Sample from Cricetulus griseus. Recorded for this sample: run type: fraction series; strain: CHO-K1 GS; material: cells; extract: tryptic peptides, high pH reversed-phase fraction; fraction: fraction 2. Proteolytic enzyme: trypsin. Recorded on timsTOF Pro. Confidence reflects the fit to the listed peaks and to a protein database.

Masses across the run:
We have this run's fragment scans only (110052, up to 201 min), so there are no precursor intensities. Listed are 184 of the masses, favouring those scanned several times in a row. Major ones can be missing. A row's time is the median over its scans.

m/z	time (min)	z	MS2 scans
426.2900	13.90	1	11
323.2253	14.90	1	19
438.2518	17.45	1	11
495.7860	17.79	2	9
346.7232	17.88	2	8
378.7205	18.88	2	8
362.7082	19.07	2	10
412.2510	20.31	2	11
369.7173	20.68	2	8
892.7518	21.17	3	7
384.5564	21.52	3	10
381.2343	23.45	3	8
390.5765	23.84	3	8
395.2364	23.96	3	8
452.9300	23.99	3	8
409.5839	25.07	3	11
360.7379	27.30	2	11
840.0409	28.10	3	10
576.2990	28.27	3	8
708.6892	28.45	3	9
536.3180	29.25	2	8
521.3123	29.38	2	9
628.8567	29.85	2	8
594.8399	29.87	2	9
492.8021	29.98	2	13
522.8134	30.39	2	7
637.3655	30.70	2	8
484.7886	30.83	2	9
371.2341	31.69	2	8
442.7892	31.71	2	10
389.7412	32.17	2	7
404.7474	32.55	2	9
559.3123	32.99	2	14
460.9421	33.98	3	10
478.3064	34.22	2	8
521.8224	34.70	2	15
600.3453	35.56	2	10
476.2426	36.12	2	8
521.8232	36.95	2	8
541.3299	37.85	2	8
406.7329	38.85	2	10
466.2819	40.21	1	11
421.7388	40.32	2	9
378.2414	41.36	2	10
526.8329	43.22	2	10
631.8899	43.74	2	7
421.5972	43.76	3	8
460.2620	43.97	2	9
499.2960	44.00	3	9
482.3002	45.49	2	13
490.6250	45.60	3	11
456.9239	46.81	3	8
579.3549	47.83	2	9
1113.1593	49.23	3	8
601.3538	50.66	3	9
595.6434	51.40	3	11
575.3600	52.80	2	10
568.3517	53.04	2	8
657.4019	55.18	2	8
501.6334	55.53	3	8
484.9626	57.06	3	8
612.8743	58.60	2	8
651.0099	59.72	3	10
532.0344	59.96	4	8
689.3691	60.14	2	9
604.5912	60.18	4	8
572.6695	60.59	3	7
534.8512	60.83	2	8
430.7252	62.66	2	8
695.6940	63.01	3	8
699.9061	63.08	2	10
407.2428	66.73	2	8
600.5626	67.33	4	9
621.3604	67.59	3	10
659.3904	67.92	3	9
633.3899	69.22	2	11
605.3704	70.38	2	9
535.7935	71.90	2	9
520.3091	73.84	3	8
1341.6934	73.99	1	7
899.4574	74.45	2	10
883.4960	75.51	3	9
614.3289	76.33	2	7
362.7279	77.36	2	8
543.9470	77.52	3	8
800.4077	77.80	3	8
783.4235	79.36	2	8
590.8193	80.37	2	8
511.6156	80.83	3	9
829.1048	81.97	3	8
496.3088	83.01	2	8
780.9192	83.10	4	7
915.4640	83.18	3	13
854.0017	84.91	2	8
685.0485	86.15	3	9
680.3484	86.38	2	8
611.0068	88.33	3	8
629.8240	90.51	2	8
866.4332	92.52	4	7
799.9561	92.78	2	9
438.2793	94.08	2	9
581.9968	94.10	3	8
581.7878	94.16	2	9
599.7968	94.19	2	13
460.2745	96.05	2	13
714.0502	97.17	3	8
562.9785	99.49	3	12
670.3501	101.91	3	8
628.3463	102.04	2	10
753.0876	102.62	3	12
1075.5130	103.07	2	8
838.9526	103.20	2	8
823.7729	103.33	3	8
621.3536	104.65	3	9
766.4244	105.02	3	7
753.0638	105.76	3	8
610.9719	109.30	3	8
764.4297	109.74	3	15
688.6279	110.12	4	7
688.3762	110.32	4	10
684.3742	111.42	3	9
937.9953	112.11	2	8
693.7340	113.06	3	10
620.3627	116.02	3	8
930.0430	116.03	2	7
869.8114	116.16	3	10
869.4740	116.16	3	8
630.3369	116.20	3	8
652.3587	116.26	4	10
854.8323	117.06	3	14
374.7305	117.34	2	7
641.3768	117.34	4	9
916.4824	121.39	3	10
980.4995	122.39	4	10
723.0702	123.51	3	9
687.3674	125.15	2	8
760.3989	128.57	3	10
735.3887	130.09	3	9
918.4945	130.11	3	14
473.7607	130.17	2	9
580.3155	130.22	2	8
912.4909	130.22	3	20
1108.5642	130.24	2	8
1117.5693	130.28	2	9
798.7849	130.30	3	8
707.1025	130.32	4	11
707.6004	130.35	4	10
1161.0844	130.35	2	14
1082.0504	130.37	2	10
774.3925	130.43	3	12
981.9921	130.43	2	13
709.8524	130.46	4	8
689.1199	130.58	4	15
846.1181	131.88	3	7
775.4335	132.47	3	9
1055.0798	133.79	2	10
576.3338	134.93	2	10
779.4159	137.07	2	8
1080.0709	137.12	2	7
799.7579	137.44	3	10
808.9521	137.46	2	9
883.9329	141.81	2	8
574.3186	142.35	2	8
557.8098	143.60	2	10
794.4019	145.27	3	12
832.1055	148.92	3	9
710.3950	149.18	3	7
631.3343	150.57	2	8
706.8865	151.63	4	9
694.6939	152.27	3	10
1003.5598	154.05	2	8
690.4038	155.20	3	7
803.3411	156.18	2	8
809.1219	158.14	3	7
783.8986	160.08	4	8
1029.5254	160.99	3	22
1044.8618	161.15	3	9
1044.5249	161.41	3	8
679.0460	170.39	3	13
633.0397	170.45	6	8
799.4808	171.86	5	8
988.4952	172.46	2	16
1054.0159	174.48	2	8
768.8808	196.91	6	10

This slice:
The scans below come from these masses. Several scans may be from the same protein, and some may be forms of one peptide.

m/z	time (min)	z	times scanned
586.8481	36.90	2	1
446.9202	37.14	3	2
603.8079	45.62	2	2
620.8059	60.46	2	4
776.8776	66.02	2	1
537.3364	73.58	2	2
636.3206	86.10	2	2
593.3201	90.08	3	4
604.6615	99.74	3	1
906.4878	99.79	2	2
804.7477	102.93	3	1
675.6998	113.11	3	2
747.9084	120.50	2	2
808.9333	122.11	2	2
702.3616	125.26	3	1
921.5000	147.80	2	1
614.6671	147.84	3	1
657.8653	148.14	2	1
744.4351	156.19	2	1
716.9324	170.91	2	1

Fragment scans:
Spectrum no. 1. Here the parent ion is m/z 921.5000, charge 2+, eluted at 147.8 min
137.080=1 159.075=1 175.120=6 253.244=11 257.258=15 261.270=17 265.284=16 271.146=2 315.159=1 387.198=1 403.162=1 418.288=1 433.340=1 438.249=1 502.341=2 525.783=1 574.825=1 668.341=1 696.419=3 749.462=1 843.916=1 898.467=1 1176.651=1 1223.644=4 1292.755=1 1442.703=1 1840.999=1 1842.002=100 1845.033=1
Fragment assignments:
y1 +R 175.120
y3 +PD 387.198
b9 1292.755
prec 1842.002
First choice: (+304.21)-VVFSAEELIYPDR 0.90
Protein: Procollagen-lysine,2-oxoglutarate 5-dioxygenase 1 (Plod1, A0A9J7GPM7)

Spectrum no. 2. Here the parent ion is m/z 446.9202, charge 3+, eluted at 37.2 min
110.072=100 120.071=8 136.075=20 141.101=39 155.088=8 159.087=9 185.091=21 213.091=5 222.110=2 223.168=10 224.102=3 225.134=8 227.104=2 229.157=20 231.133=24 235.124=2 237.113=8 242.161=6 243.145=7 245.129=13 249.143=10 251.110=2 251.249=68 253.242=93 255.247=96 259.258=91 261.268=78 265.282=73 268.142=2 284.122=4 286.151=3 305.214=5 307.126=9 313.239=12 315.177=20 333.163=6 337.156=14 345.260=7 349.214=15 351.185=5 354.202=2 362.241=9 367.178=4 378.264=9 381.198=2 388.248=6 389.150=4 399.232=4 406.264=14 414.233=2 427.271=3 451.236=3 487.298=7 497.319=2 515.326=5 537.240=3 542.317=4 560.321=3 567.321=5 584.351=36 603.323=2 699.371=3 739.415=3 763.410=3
Fragment assignments:
y4 487.298
y5 +P 584.351
y6 +D 699.371
b1 +(+304.21)-T 406.264
y2-NH3 286.151
y3-NH3 399.232
y5-NH3 567.321
a1 378.264
a2 515.326
immonium H 110.072
tag ion 305.214
First choice: (+304.21)-THPDPALQR 0.95
Protein: Bifunctional polynucleotide phosphatase/kinase (Pnkp, G3I715)

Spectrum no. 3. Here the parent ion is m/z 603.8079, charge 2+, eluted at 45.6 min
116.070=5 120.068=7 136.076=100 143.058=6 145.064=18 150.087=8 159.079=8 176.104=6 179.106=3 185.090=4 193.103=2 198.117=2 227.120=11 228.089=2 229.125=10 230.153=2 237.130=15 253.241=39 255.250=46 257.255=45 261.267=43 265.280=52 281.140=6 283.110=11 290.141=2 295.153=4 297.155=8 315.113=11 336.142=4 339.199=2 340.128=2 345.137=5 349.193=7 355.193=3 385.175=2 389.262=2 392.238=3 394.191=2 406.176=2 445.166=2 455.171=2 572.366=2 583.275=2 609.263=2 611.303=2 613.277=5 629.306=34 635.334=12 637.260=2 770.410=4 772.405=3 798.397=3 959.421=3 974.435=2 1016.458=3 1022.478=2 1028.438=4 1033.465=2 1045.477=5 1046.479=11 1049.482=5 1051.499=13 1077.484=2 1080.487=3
Fragment assignments:
y5 629.306
b4 635.334
b5 +Y 798.397
y2-NH3 229.125
immonium Y 136.076
First choice: (+304.21)-SADGYYAR 0.30
Protein: Procollagen-lysine,2-oxoglutarate 5-dioxygenase 1 (Plod1, A0A9J7GPM7), if the peptide is right

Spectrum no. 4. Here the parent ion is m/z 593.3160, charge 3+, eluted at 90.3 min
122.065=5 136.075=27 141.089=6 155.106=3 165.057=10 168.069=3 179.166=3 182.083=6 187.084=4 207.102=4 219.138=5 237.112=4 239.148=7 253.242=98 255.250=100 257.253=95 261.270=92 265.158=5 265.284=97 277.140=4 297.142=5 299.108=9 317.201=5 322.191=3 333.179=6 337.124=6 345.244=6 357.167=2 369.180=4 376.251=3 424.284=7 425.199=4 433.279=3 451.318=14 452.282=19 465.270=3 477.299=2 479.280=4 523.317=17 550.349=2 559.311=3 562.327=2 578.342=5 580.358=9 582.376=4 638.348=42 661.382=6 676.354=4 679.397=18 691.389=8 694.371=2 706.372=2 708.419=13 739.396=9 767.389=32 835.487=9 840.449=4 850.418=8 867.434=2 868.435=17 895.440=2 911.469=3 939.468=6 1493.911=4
Fragment assignments:
y1 +K(+304.21) 451.318
y2 +E 580.358
y3 +Q 708.419
b1 +(+304.21)-F 452.282
b2 +A 523.317
b3 +D 638.348
b4 +E 767.389
b5 +T 868.435
b6 +A 939.468
y3-NH3 691.389
b5-H2O 850.418
a1 424.284
a4 739.396
First choice: (+304.21)-FADETAMQEK(+304.21) 0.99
Protein: PrdX deacylase domain-containing protein 1 (LOC100765635, A0A061IQT4)

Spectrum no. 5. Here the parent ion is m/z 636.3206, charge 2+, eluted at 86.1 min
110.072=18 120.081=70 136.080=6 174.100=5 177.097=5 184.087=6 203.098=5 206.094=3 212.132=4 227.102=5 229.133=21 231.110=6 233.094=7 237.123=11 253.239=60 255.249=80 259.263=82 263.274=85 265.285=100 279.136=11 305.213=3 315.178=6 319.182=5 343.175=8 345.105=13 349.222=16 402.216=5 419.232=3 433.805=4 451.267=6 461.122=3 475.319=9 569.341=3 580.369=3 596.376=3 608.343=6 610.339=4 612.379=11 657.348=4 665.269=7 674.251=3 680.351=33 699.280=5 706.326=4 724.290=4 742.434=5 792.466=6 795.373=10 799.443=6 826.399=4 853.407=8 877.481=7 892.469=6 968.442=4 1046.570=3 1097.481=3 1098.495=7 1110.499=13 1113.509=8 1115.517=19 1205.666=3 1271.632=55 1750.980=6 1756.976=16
Fragment assignments:
y3 +FPR 419.232
y6 +GGF 680.351
y7 +D 795.373
b5 706.326
b6 +F 853.407
y3-NH3 402.216
prec 1271.632
immonium F 120.081
tag ion 305.213
First choice: (+304.21)-GDDGGFFPR 0.90
Protein: Transmembrane 9 superfamily member (Tm9sf1, G3HDD7)

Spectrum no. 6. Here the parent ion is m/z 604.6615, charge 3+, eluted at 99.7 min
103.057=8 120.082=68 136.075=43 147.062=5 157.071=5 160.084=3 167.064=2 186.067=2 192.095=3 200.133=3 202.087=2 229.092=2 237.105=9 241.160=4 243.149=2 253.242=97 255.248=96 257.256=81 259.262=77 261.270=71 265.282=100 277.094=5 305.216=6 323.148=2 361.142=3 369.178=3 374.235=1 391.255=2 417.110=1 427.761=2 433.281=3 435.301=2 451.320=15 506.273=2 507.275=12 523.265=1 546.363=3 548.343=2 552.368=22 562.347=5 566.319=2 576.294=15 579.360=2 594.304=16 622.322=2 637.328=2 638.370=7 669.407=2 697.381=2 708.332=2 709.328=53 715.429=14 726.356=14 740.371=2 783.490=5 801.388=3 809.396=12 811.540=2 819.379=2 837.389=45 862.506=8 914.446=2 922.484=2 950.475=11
Fragment assignments:
y1 +K(+304.21) 451.320
y2 +T 552.368
y3 +Y 715.429
y4 +F 862.506
b2 +(+304.21)-SD 507.275
b3 +S 594.304
b4 +D 709.328
b5 +Q 837.389
b6 +L 950.475
b3-H2O 576.294
b5-H2O 819.379
a3 566.319
a5 809.396
a6 922.484
immonium F 120.082
immonium Y 136.075
tag ion 305.216
First choice: (+304.21)-SDSDQLFYTK(+304.21) 0.99
Protein: Procollagen-lysine,2-oxoglutarate 5-dioxygenase 1 (Plod1, A0A9J7GPM7)

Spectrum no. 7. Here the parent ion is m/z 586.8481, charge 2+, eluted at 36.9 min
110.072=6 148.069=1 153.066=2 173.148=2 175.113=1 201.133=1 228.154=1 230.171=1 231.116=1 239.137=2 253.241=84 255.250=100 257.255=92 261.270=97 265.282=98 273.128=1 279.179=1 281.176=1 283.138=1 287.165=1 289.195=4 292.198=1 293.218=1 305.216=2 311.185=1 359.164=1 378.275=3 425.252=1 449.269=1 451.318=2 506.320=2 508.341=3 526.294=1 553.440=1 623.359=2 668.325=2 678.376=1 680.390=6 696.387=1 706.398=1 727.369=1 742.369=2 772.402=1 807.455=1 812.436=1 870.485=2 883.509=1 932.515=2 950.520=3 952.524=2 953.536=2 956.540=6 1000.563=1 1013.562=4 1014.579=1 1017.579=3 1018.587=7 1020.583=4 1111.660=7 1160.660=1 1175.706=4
Fragment assignments: none
First choice: no peptide assigned

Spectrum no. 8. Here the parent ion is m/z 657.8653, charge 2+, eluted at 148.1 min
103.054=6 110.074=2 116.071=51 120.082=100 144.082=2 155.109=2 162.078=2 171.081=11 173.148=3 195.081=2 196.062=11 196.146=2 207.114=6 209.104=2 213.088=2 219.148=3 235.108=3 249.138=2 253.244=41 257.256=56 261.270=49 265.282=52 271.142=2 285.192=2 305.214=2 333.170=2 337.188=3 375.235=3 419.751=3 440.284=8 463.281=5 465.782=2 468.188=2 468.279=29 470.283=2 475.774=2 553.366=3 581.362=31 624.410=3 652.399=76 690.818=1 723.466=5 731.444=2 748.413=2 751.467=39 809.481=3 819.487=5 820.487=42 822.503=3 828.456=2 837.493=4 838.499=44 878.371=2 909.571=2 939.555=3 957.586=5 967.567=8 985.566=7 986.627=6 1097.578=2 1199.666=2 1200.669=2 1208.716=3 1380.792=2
Fragment assignments:
y1 +P 116.071
b1 +(+304.21)-Y 468.279
b2 +I 581.362
b3 +A 652.399
b4 +V 751.467
b5 +S 838.499
b6 +F 985.566
b8 +VD 1199.666
y2-H2O 213.088
b5-H2O 820.487
a1 440.284
a2 553.366
a3 624.410
internal SF-CO 207.114
internal SF 235.108
immonium F 120.082
tag ion 305.214
b8 13C 1200.669
First choice: (+304.21)-YIAVSFVDP 0.99
Protein: Procollagen-lysine,2-oxoglutarate 5-dioxygenase 1 (Plod1, A0A9J7GPM7)

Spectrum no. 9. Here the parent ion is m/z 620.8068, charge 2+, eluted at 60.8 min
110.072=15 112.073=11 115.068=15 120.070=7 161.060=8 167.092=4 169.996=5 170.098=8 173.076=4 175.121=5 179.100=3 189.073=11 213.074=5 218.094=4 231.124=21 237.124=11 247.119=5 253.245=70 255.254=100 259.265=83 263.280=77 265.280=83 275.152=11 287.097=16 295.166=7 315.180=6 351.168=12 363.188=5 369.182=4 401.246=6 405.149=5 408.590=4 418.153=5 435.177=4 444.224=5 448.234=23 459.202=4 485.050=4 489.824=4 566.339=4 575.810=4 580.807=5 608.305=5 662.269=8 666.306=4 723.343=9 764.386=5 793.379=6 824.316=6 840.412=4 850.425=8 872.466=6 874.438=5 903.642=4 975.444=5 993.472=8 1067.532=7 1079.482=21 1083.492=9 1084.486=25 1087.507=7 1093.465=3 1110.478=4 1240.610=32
Fragment assignments:
y1 +R 175.121
y3 +LC(+57.02) 448.234
b5 793.379
prec 1240.610
First choice: (+304.21)-NMGADLC(+57.02)R 0.80
Protein: Procollagen-lysine,2-oxoglutarate 5-dioxygenase 1 (Plod1, A0A9J7GPM7), if the peptide is right

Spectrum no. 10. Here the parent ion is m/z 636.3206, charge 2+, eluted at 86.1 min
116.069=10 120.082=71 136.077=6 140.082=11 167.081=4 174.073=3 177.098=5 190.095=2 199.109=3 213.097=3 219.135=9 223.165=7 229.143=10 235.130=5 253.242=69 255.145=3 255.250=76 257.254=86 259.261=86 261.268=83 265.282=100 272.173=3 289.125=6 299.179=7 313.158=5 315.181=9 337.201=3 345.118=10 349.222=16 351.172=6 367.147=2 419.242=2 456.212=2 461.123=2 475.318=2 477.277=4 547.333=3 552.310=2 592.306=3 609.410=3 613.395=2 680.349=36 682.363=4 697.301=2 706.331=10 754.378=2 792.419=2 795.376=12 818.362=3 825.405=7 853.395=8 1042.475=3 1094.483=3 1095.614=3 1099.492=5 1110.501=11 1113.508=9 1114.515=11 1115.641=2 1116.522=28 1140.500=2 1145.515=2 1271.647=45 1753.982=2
The same precursor as scan 5 and at about the same time. Recurring here: that scan's b5, b6, y3, y6 and y7.
Fragment assignments:
y2 +PR 272.173
y3 +F 419.242
y6 +GGF 680.349
y7 +D 795.376
b5 706.331
b6 +F 853.395
y2-NH3 255.145
a6 825.405
immonium F 120.082
First choice: (+304.21)-GDDGGFFPR 0.98
Protein: Transmembrane 9 superfamily member (Tm9sf1, G3HDD7)

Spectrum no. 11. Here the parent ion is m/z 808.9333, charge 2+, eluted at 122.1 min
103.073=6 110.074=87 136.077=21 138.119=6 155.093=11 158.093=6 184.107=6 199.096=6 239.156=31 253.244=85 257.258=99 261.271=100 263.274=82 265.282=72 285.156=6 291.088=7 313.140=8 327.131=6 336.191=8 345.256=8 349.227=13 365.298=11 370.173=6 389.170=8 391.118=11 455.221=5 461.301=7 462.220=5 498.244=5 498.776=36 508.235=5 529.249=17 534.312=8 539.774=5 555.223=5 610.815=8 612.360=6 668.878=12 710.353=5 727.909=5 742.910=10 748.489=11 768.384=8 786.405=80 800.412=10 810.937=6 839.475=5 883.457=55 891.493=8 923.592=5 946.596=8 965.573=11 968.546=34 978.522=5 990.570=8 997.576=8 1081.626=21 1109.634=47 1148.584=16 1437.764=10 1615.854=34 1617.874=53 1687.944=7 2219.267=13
Fragment assignments:
y4 508.235
b3 +(+304.21)-ATG 534.312
b5 +HD 786.405
b6 +P 883.457
b7 2+ +I 498.776
b8 +I 1109.634
b10 2+ +LN 668.878
b5-H2O 768.384
b7-H2O 978.522
a8 1081.626
prec-NH3 2+ 800.412
immonium H 110.074
First choice: (+304.21)-ATGHDPIILNFD 0.98
Protein: PrdX deacylase domain-containing protein 1 (LOC100765635, A0A061IQT4)

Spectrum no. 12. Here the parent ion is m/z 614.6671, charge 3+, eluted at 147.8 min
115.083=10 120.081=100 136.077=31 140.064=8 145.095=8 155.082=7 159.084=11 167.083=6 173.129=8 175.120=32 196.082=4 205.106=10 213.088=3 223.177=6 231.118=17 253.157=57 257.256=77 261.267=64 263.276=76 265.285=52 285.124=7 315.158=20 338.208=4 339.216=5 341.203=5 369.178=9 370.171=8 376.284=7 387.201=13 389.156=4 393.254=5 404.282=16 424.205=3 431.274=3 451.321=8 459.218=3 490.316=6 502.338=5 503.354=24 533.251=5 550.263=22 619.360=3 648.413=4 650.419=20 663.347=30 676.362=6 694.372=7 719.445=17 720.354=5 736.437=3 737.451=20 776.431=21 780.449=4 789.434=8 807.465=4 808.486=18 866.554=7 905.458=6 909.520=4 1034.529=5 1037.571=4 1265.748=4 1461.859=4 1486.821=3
Fragment assignments:
y1 +R 175.120
y3 +PD 387.201
y4 +Y 550.263
y5 +I 663.347
y6 +L 776.431
y7 +E 905.458
y8 +E 1034.529
b1 +(+304.21)-V 404.282
b2 +V 503.354
b3 +F 650.419
b4 +S 737.451
b5 +A 808.486
y3-NH3 370.171
b4-H2O 719.445
a1 376.284
immonium F 120.081
immonium Y 136.077
First choice: (+304.21)-VVFSAEELIYPDR 0.99
Protein: Procollagen-lysine,2-oxoglutarate 5-dioxygenase 1 (Plod1, A0A9J7GPM7)

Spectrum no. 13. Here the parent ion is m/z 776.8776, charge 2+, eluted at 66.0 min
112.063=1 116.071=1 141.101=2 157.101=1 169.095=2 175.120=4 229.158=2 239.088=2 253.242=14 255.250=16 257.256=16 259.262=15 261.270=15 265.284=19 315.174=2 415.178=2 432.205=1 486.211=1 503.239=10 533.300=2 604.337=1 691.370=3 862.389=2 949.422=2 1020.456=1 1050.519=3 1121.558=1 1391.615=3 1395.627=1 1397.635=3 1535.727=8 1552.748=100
Fragment assignments:
y1 +R 175.120
y3 +PC(+57.02) 432.205
y4 +A 503.239
y7 +PFD 862.389
y8 +S 949.422
y9 +A 1020.456
b2 +(+304.21)-NN 533.300
b3 +A 604.337
b4 +S 691.370
b7 +PFD 1050.519
b8 +A 1121.558
y3-NH3 415.178
y4-NH3 486.211
prec 1552.748
First choice: (+304.21)-NNASPFDAPC(+57.02)R 0.90
Protein: Transmembrane 9 superfamily member (Tm9sf1, G3HDD7)

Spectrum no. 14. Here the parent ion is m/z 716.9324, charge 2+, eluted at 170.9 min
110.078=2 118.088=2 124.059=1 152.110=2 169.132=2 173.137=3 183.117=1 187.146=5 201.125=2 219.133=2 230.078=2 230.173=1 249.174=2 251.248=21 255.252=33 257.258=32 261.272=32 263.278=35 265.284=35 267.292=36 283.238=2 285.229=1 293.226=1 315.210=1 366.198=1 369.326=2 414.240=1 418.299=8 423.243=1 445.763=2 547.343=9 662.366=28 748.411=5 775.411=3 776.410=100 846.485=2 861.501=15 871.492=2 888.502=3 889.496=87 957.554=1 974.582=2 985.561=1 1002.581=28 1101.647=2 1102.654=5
Fragment assignments:
y1 +V 118.088
y2 +T 219.133
b1 +(+304.21)-L 418.299
b2 +E 547.343
b3 +D 662.366
b4 +N 776.410
b5 +L 889.496
b6 +L 1002.581
b7 +V 1101.647
y2-H2O 201.125
b5-H2O 871.492
b6-NH3 985.561
a5 861.501
a6 974.582
internal DN 230.078
First choice: (+304.21)-LEDNLLVLTV 0.99
Protein: Procollagen-lysine,2-oxoglutarate 5-dioxygenase 1 (Plod1, A0A9J7GPM7)

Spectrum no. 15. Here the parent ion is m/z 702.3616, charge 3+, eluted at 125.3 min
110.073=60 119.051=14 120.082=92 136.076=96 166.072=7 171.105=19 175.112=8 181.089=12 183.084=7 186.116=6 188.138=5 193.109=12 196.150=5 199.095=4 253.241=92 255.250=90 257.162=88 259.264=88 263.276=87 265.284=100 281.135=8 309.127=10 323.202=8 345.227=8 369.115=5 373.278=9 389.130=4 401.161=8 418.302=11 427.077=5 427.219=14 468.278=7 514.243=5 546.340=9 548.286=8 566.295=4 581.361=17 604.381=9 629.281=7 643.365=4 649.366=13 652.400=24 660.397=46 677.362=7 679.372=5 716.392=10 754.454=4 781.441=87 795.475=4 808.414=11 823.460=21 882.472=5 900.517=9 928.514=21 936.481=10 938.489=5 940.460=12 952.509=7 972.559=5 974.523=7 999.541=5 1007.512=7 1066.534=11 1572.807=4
Fragment assignments:
y3 +HMN 401.161
y4 +I 514.243
y5 +D 629.281
y8 +PTI 940.460
b1 +(+304.21)-I 418.302
b4 +QGG 660.397
b5 +Y 823.460
b6 +E 952.509
b7 +N 1066.534
b4-NH3 643.365
a5 795.475
internal PTID 427.219
internal PTIDIH 677.362
immonium H 110.073
immonium Y 136.076
First choice: (+304.21)-IQGGYENVPTIDIHMN 0.85
Protein: Procollagen-lysine,2-oxoglutarate 5-dioxygenase 1 (Plod1, A0A9J7GPM7)

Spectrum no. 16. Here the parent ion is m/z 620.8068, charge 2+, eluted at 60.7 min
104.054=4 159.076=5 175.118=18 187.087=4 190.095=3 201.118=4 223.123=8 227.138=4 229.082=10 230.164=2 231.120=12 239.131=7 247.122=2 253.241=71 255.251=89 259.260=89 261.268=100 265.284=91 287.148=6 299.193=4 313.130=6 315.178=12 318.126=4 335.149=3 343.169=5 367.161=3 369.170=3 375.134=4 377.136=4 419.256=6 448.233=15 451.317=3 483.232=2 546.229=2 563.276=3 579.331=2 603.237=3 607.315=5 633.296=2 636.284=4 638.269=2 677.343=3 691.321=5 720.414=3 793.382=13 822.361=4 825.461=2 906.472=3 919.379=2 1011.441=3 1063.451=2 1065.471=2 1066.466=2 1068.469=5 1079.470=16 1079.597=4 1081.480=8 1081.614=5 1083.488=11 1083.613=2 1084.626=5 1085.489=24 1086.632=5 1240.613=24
Fragment assignments:
y1 +R 175.118
y2 +C(+57.02) 335.149
y3 +L 448.233
y6 +GAD 691.321
y7 +M 822.361
b1 +(+304.21)-N 419.256
b3 +MG 607.315
b5 +AD 793.382
b6 +L 906.472
y2-NH3 318.126
y4-NH3 546.229
a3 579.331
prec 1240.613
immonium M 104.054
First choice: (+304.21)-NMGADLC(+57.02)R 0.90
Protein: Procollagen-lysine,2-oxoglutarate 5-dioxygenase 1 (Plod1, A0A9J7GPM7)

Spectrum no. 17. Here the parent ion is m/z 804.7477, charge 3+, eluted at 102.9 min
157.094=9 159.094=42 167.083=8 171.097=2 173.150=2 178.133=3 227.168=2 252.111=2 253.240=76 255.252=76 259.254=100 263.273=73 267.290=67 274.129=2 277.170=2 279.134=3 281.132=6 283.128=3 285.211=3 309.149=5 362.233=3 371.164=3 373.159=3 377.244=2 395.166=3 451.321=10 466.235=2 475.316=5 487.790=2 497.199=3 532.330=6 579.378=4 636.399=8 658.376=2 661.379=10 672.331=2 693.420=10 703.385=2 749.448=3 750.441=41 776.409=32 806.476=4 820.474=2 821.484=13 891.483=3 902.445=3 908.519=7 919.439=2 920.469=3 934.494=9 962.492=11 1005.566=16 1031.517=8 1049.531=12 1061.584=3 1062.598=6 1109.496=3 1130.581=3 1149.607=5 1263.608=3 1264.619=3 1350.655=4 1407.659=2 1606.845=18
Fragment assignments:
y1 +K(+304.21) 451.321
y2 +Q 579.378
y3 +G 636.399
y4 +G 693.420
y5 +G 750.441
y6 +A 821.484
y7 +S 908.519
y8 +P 1005.566
y9 +G 1062.598
y10 +S 1149.607
b1 +(+304.21)-G 362.233
b2 +L 475.316
b4 +GE 661.379
b5 +D 776.409
b6 +W 962.492
b7 +S 1049.531
b9 +VD 1263.608
b10 +S 1350.655
b11 +G 1407.659
y7-NH3 891.483
b7-H2O 1031.517
b8-H2O 1130.581
a6 934.494
immonium W 159.094
b9 13C 1264.619
First choice: (+304.21)-GLGEDWSVDSGPSAGGGQK(+304.21) 0.99
Protein: Procollagen-lysine,2-oxoglutarate 5-dioxygenase 1 (Plod1, A0A9J7GPM7)

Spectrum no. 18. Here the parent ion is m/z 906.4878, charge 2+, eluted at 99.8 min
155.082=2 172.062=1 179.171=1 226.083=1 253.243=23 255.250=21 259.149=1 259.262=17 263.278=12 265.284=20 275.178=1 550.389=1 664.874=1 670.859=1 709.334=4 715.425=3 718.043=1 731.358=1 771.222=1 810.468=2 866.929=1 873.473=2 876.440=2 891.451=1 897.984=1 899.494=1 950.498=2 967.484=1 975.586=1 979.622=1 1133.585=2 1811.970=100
Fragment assignments:
y3 +YTK(+304.21) 715.425
y5 +LF 975.586
b4 709.334
prec-NH3 2+ 897.984
prec 1811.970
First choice: (+304.21)-SDSDQLFYTK(+304.21) 0.60
Protein: Procollagen-lysine,2-oxoglutarate 5-dioxygenase 1 (Plod1, A0A9J7GPM7), if the peptide is right

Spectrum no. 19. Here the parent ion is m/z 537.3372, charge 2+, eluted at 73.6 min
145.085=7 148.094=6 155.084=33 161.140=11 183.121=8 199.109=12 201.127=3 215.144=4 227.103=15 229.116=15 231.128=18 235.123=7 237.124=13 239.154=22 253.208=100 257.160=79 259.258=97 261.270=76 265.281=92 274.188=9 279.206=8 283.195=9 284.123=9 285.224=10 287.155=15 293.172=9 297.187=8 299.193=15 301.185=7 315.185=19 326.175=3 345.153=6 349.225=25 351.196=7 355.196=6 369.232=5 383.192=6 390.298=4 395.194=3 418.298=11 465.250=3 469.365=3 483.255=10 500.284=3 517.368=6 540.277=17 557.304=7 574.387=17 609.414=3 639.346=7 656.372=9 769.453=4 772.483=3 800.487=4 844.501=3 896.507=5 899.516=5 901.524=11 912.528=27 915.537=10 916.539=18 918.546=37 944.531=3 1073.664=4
Fragment assignments:
y2 +VR 274.188
y4 +PE 500.284
y5 +G 557.304
y6 +V 656.372
b1 +(+304.21)-L 418.298
b2 +V 517.368
b3 +G 574.387
b5 +PE 800.487
y2-NH3 257.160
y4-NH3 483.255
y5-NH3 540.277
y6-NH3 639.346
prec 1073.664
First choice: (+304.21)-LVGPEVR 0.95
Protein: Procollagen-lysine,2-oxoglutarate 5-dioxygenase 1 (Plod1, A0A9J7GPM7)

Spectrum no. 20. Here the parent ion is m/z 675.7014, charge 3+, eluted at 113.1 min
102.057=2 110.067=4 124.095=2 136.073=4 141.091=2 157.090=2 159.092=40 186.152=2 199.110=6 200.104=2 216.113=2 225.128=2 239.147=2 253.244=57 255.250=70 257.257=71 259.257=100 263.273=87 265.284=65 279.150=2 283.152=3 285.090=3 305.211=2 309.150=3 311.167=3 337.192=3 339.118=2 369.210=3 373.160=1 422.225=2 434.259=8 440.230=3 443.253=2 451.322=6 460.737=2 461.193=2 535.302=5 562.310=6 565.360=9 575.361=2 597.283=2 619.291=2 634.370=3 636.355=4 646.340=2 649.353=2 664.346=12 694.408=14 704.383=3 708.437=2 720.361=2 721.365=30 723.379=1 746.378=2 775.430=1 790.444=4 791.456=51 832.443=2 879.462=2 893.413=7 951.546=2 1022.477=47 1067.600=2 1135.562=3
Fragment assignments:
y1 +K(+304.21) 451.322
y2 +N 565.360
y3 +E 694.408
y4 +P 791.456
b1 +(+304.21)-E 434.259
b2 +T 535.302
b3 +E 664.346
b4 +G 721.365
b6 +WD 1022.477
b7 +I 1135.562
b3-H2O 646.340
a3 636.355
immonium W 159.092
First choice: (+304.21)-ETEGWDIVPENK(+304.21) 0.99
Protein: Aspartyl aminopeptidase (Dnpep, A0A9J7F7L7)

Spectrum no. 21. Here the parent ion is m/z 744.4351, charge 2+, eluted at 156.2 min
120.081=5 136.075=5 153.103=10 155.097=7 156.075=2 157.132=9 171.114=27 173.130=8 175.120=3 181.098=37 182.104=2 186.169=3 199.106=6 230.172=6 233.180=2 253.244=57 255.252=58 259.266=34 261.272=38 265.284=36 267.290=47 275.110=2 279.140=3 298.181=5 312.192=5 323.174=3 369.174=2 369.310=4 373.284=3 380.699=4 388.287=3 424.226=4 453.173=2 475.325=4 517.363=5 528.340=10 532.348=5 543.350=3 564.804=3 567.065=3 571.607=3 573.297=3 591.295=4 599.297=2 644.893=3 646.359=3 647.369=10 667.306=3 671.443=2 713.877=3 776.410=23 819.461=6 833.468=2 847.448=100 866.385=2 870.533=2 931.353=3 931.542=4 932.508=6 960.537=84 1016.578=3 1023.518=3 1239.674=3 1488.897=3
Fragment assignments:
y5 528.340
b2 +(+304.21)-GI 475.325
b3 +G 532.348
b4 +D 647.369
b5 +E 776.410
b6 +A 847.448
b7 +L 960.537
b10-H2O 1239.674
internal LPT 312.192
First choice: (+304.21)-GIGDEALPTVLV 0.98
Protein: Procollagen-lysine,2-oxoglutarate 5-dioxygenase 1 (Plod1, A0A9J7GPM7)

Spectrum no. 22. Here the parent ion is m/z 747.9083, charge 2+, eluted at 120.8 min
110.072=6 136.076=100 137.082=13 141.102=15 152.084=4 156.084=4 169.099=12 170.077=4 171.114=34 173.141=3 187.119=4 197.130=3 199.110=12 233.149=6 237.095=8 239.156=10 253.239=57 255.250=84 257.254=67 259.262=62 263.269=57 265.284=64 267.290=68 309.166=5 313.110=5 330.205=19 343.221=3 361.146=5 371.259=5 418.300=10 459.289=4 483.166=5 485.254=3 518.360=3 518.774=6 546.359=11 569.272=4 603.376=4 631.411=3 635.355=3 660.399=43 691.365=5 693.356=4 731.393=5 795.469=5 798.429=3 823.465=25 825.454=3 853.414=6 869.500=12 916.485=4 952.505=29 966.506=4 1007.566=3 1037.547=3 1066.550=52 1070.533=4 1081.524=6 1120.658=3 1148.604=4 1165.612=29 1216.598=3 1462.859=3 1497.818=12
Compared with scan 15, this peptide measures about 610.26 Da lighter. The peaks in common include that scan's b1, b4, b5, b6 and b7. Shifted by that mass: scan 15's y8 to 330.205 (y3 here).
Fragment assignments:
y2 +TI 233.149
y3 +P 330.205
b1 +(+304.21)-I 418.300
b2 +Q 546.359
b3 +G 603.376
b4 +G 660.399
b5 +Y 823.465
b6 +E 952.505
b7 +N 1066.550
b8 +V 1165.612
b8-NH3 1148.604
a2 518.360
a5 795.469
immonium Y 136.076
First choice: (+304.21)-IQGGYENVPTI 0.99
Protein: Procollagen-lysine,2-oxoglutarate 5-dioxygenase 1 (Plod1, A0A9J7GPM7)

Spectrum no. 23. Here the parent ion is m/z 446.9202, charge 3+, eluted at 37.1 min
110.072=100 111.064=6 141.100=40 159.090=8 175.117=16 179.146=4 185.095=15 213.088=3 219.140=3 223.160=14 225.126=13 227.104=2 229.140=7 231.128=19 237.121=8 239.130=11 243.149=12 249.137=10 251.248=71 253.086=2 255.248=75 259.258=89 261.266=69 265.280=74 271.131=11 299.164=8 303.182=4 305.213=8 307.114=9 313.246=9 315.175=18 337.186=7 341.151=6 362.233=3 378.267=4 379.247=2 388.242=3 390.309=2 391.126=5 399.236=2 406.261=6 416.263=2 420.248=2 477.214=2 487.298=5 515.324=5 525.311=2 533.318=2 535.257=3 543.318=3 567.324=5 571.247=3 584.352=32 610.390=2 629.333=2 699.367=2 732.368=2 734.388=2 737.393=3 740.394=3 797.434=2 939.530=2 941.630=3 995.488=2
The same precursor as scan 2 and at about the same time. The peaks in common include scan 2's b1, y4, y5 and y6.
Fragment assignments:
y1 +R 175.117
y2 +Q 303.182
y3 +L 416.263
y4 +A 487.298
y5 +P 584.352
y6 +D 699.367
b1 +(+304.21)-T 406.261
b2 +H 543.318
y3-NH3 399.236
y5-NH3 567.324
b2-H2O 525.311
b4-H2O 737.393
a1 378.267
a2 515.324
immonium H 110.072
tag ion 305.213
First choice: (+304.21)-THPDPALQR 0.99
Protein: Bifunctional polynucleotide phosphatase/kinase (Pnkp, G3I715)

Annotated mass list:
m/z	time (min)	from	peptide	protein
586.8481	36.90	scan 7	unlabelled	-
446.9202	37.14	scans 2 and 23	(+304.21)-THPDPALQR	Pnkp
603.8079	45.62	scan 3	(+304.21)-SADGYYAR (only a guess)	Plod1, if the peptide is right
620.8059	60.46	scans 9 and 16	(+304.21)-NMGADLC(+57.02)R	Plod1
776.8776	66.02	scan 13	(+304.21)-NNASPFDAPC(+57.02)R	Tm9sf1
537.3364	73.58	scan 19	(+304.21)-LVGPEVR	Plod1
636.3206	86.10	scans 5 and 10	(+304.21)-GDDGGFFPR	Tm9sf1
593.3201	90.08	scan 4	(+304.21)-FADETAMQEK(+304.21)	PrdX deacylase domain-containing protein 1 (A0A061IQT4)
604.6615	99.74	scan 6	(+304.21)-SDSDQLFYTK(+304.21)	Plod1
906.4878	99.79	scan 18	(+304.21)-SDSDQLFYTK(+304.21) (uncertain)	Plod1, if the peptide is right
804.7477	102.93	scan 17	(+304.21)-GLGEDWSVDSGPSAGGGQK(+304.21)	Plod1
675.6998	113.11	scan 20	(+304.21)-ETEGWDIVPENK(+304.21)	Dnpep
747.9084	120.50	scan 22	(+304.21)-IQGGYENVPTI	Plod1
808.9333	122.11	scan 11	(+304.21)-ATGHDPIILNFD	PrdX deacylase domain-containing protein 1 (A0A061IQT4)
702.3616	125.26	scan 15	(+304.21)-IQGGYENVPTIDIHMN	Plod1
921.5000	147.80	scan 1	(+304.21)-VVFSAEELIYPDR	Plod1
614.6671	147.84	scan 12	(+304.21)-VVFSAEELIYPDR	Plod1
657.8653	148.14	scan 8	(+304.21)-YIAVSFVDP	Plod1
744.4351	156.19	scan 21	(+304.21)-GIGDEALPTVLV	Plod1
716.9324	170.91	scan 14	(+304.21)-LEDNLLVLTV	Plod1

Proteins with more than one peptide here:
- Scans 1, 6, 8, 12, 14, 15, 16, 17, 19, 21 and 22: 10 peptides of Procollagen-lysine,2-oxoglutarate 5-dioxygenase 1 (Plod1, A0A9J7GPM7). These scans cover residues 24-33, 59-77, 124-136, 176-185, 286-297, 356-362, 370-377, 596-611 and 726-734 of its 734 residues. Scans 3, 9 and 18 may belong here too.
- Scans 4 and 11: 2 peptides of PrdX deacylase domain-containing protein 1 (LOC100765635, A0A061IQT4). These scans cover residues 89-98 and 158-169 of its 169 residues.
- Scans 5, 10 and 13: 2 peptides of Transmembrane 9 superfamily member (Tm9sf1, G3HDD7). These scans cover residues 222-230 and 436-446 of its 606 residues.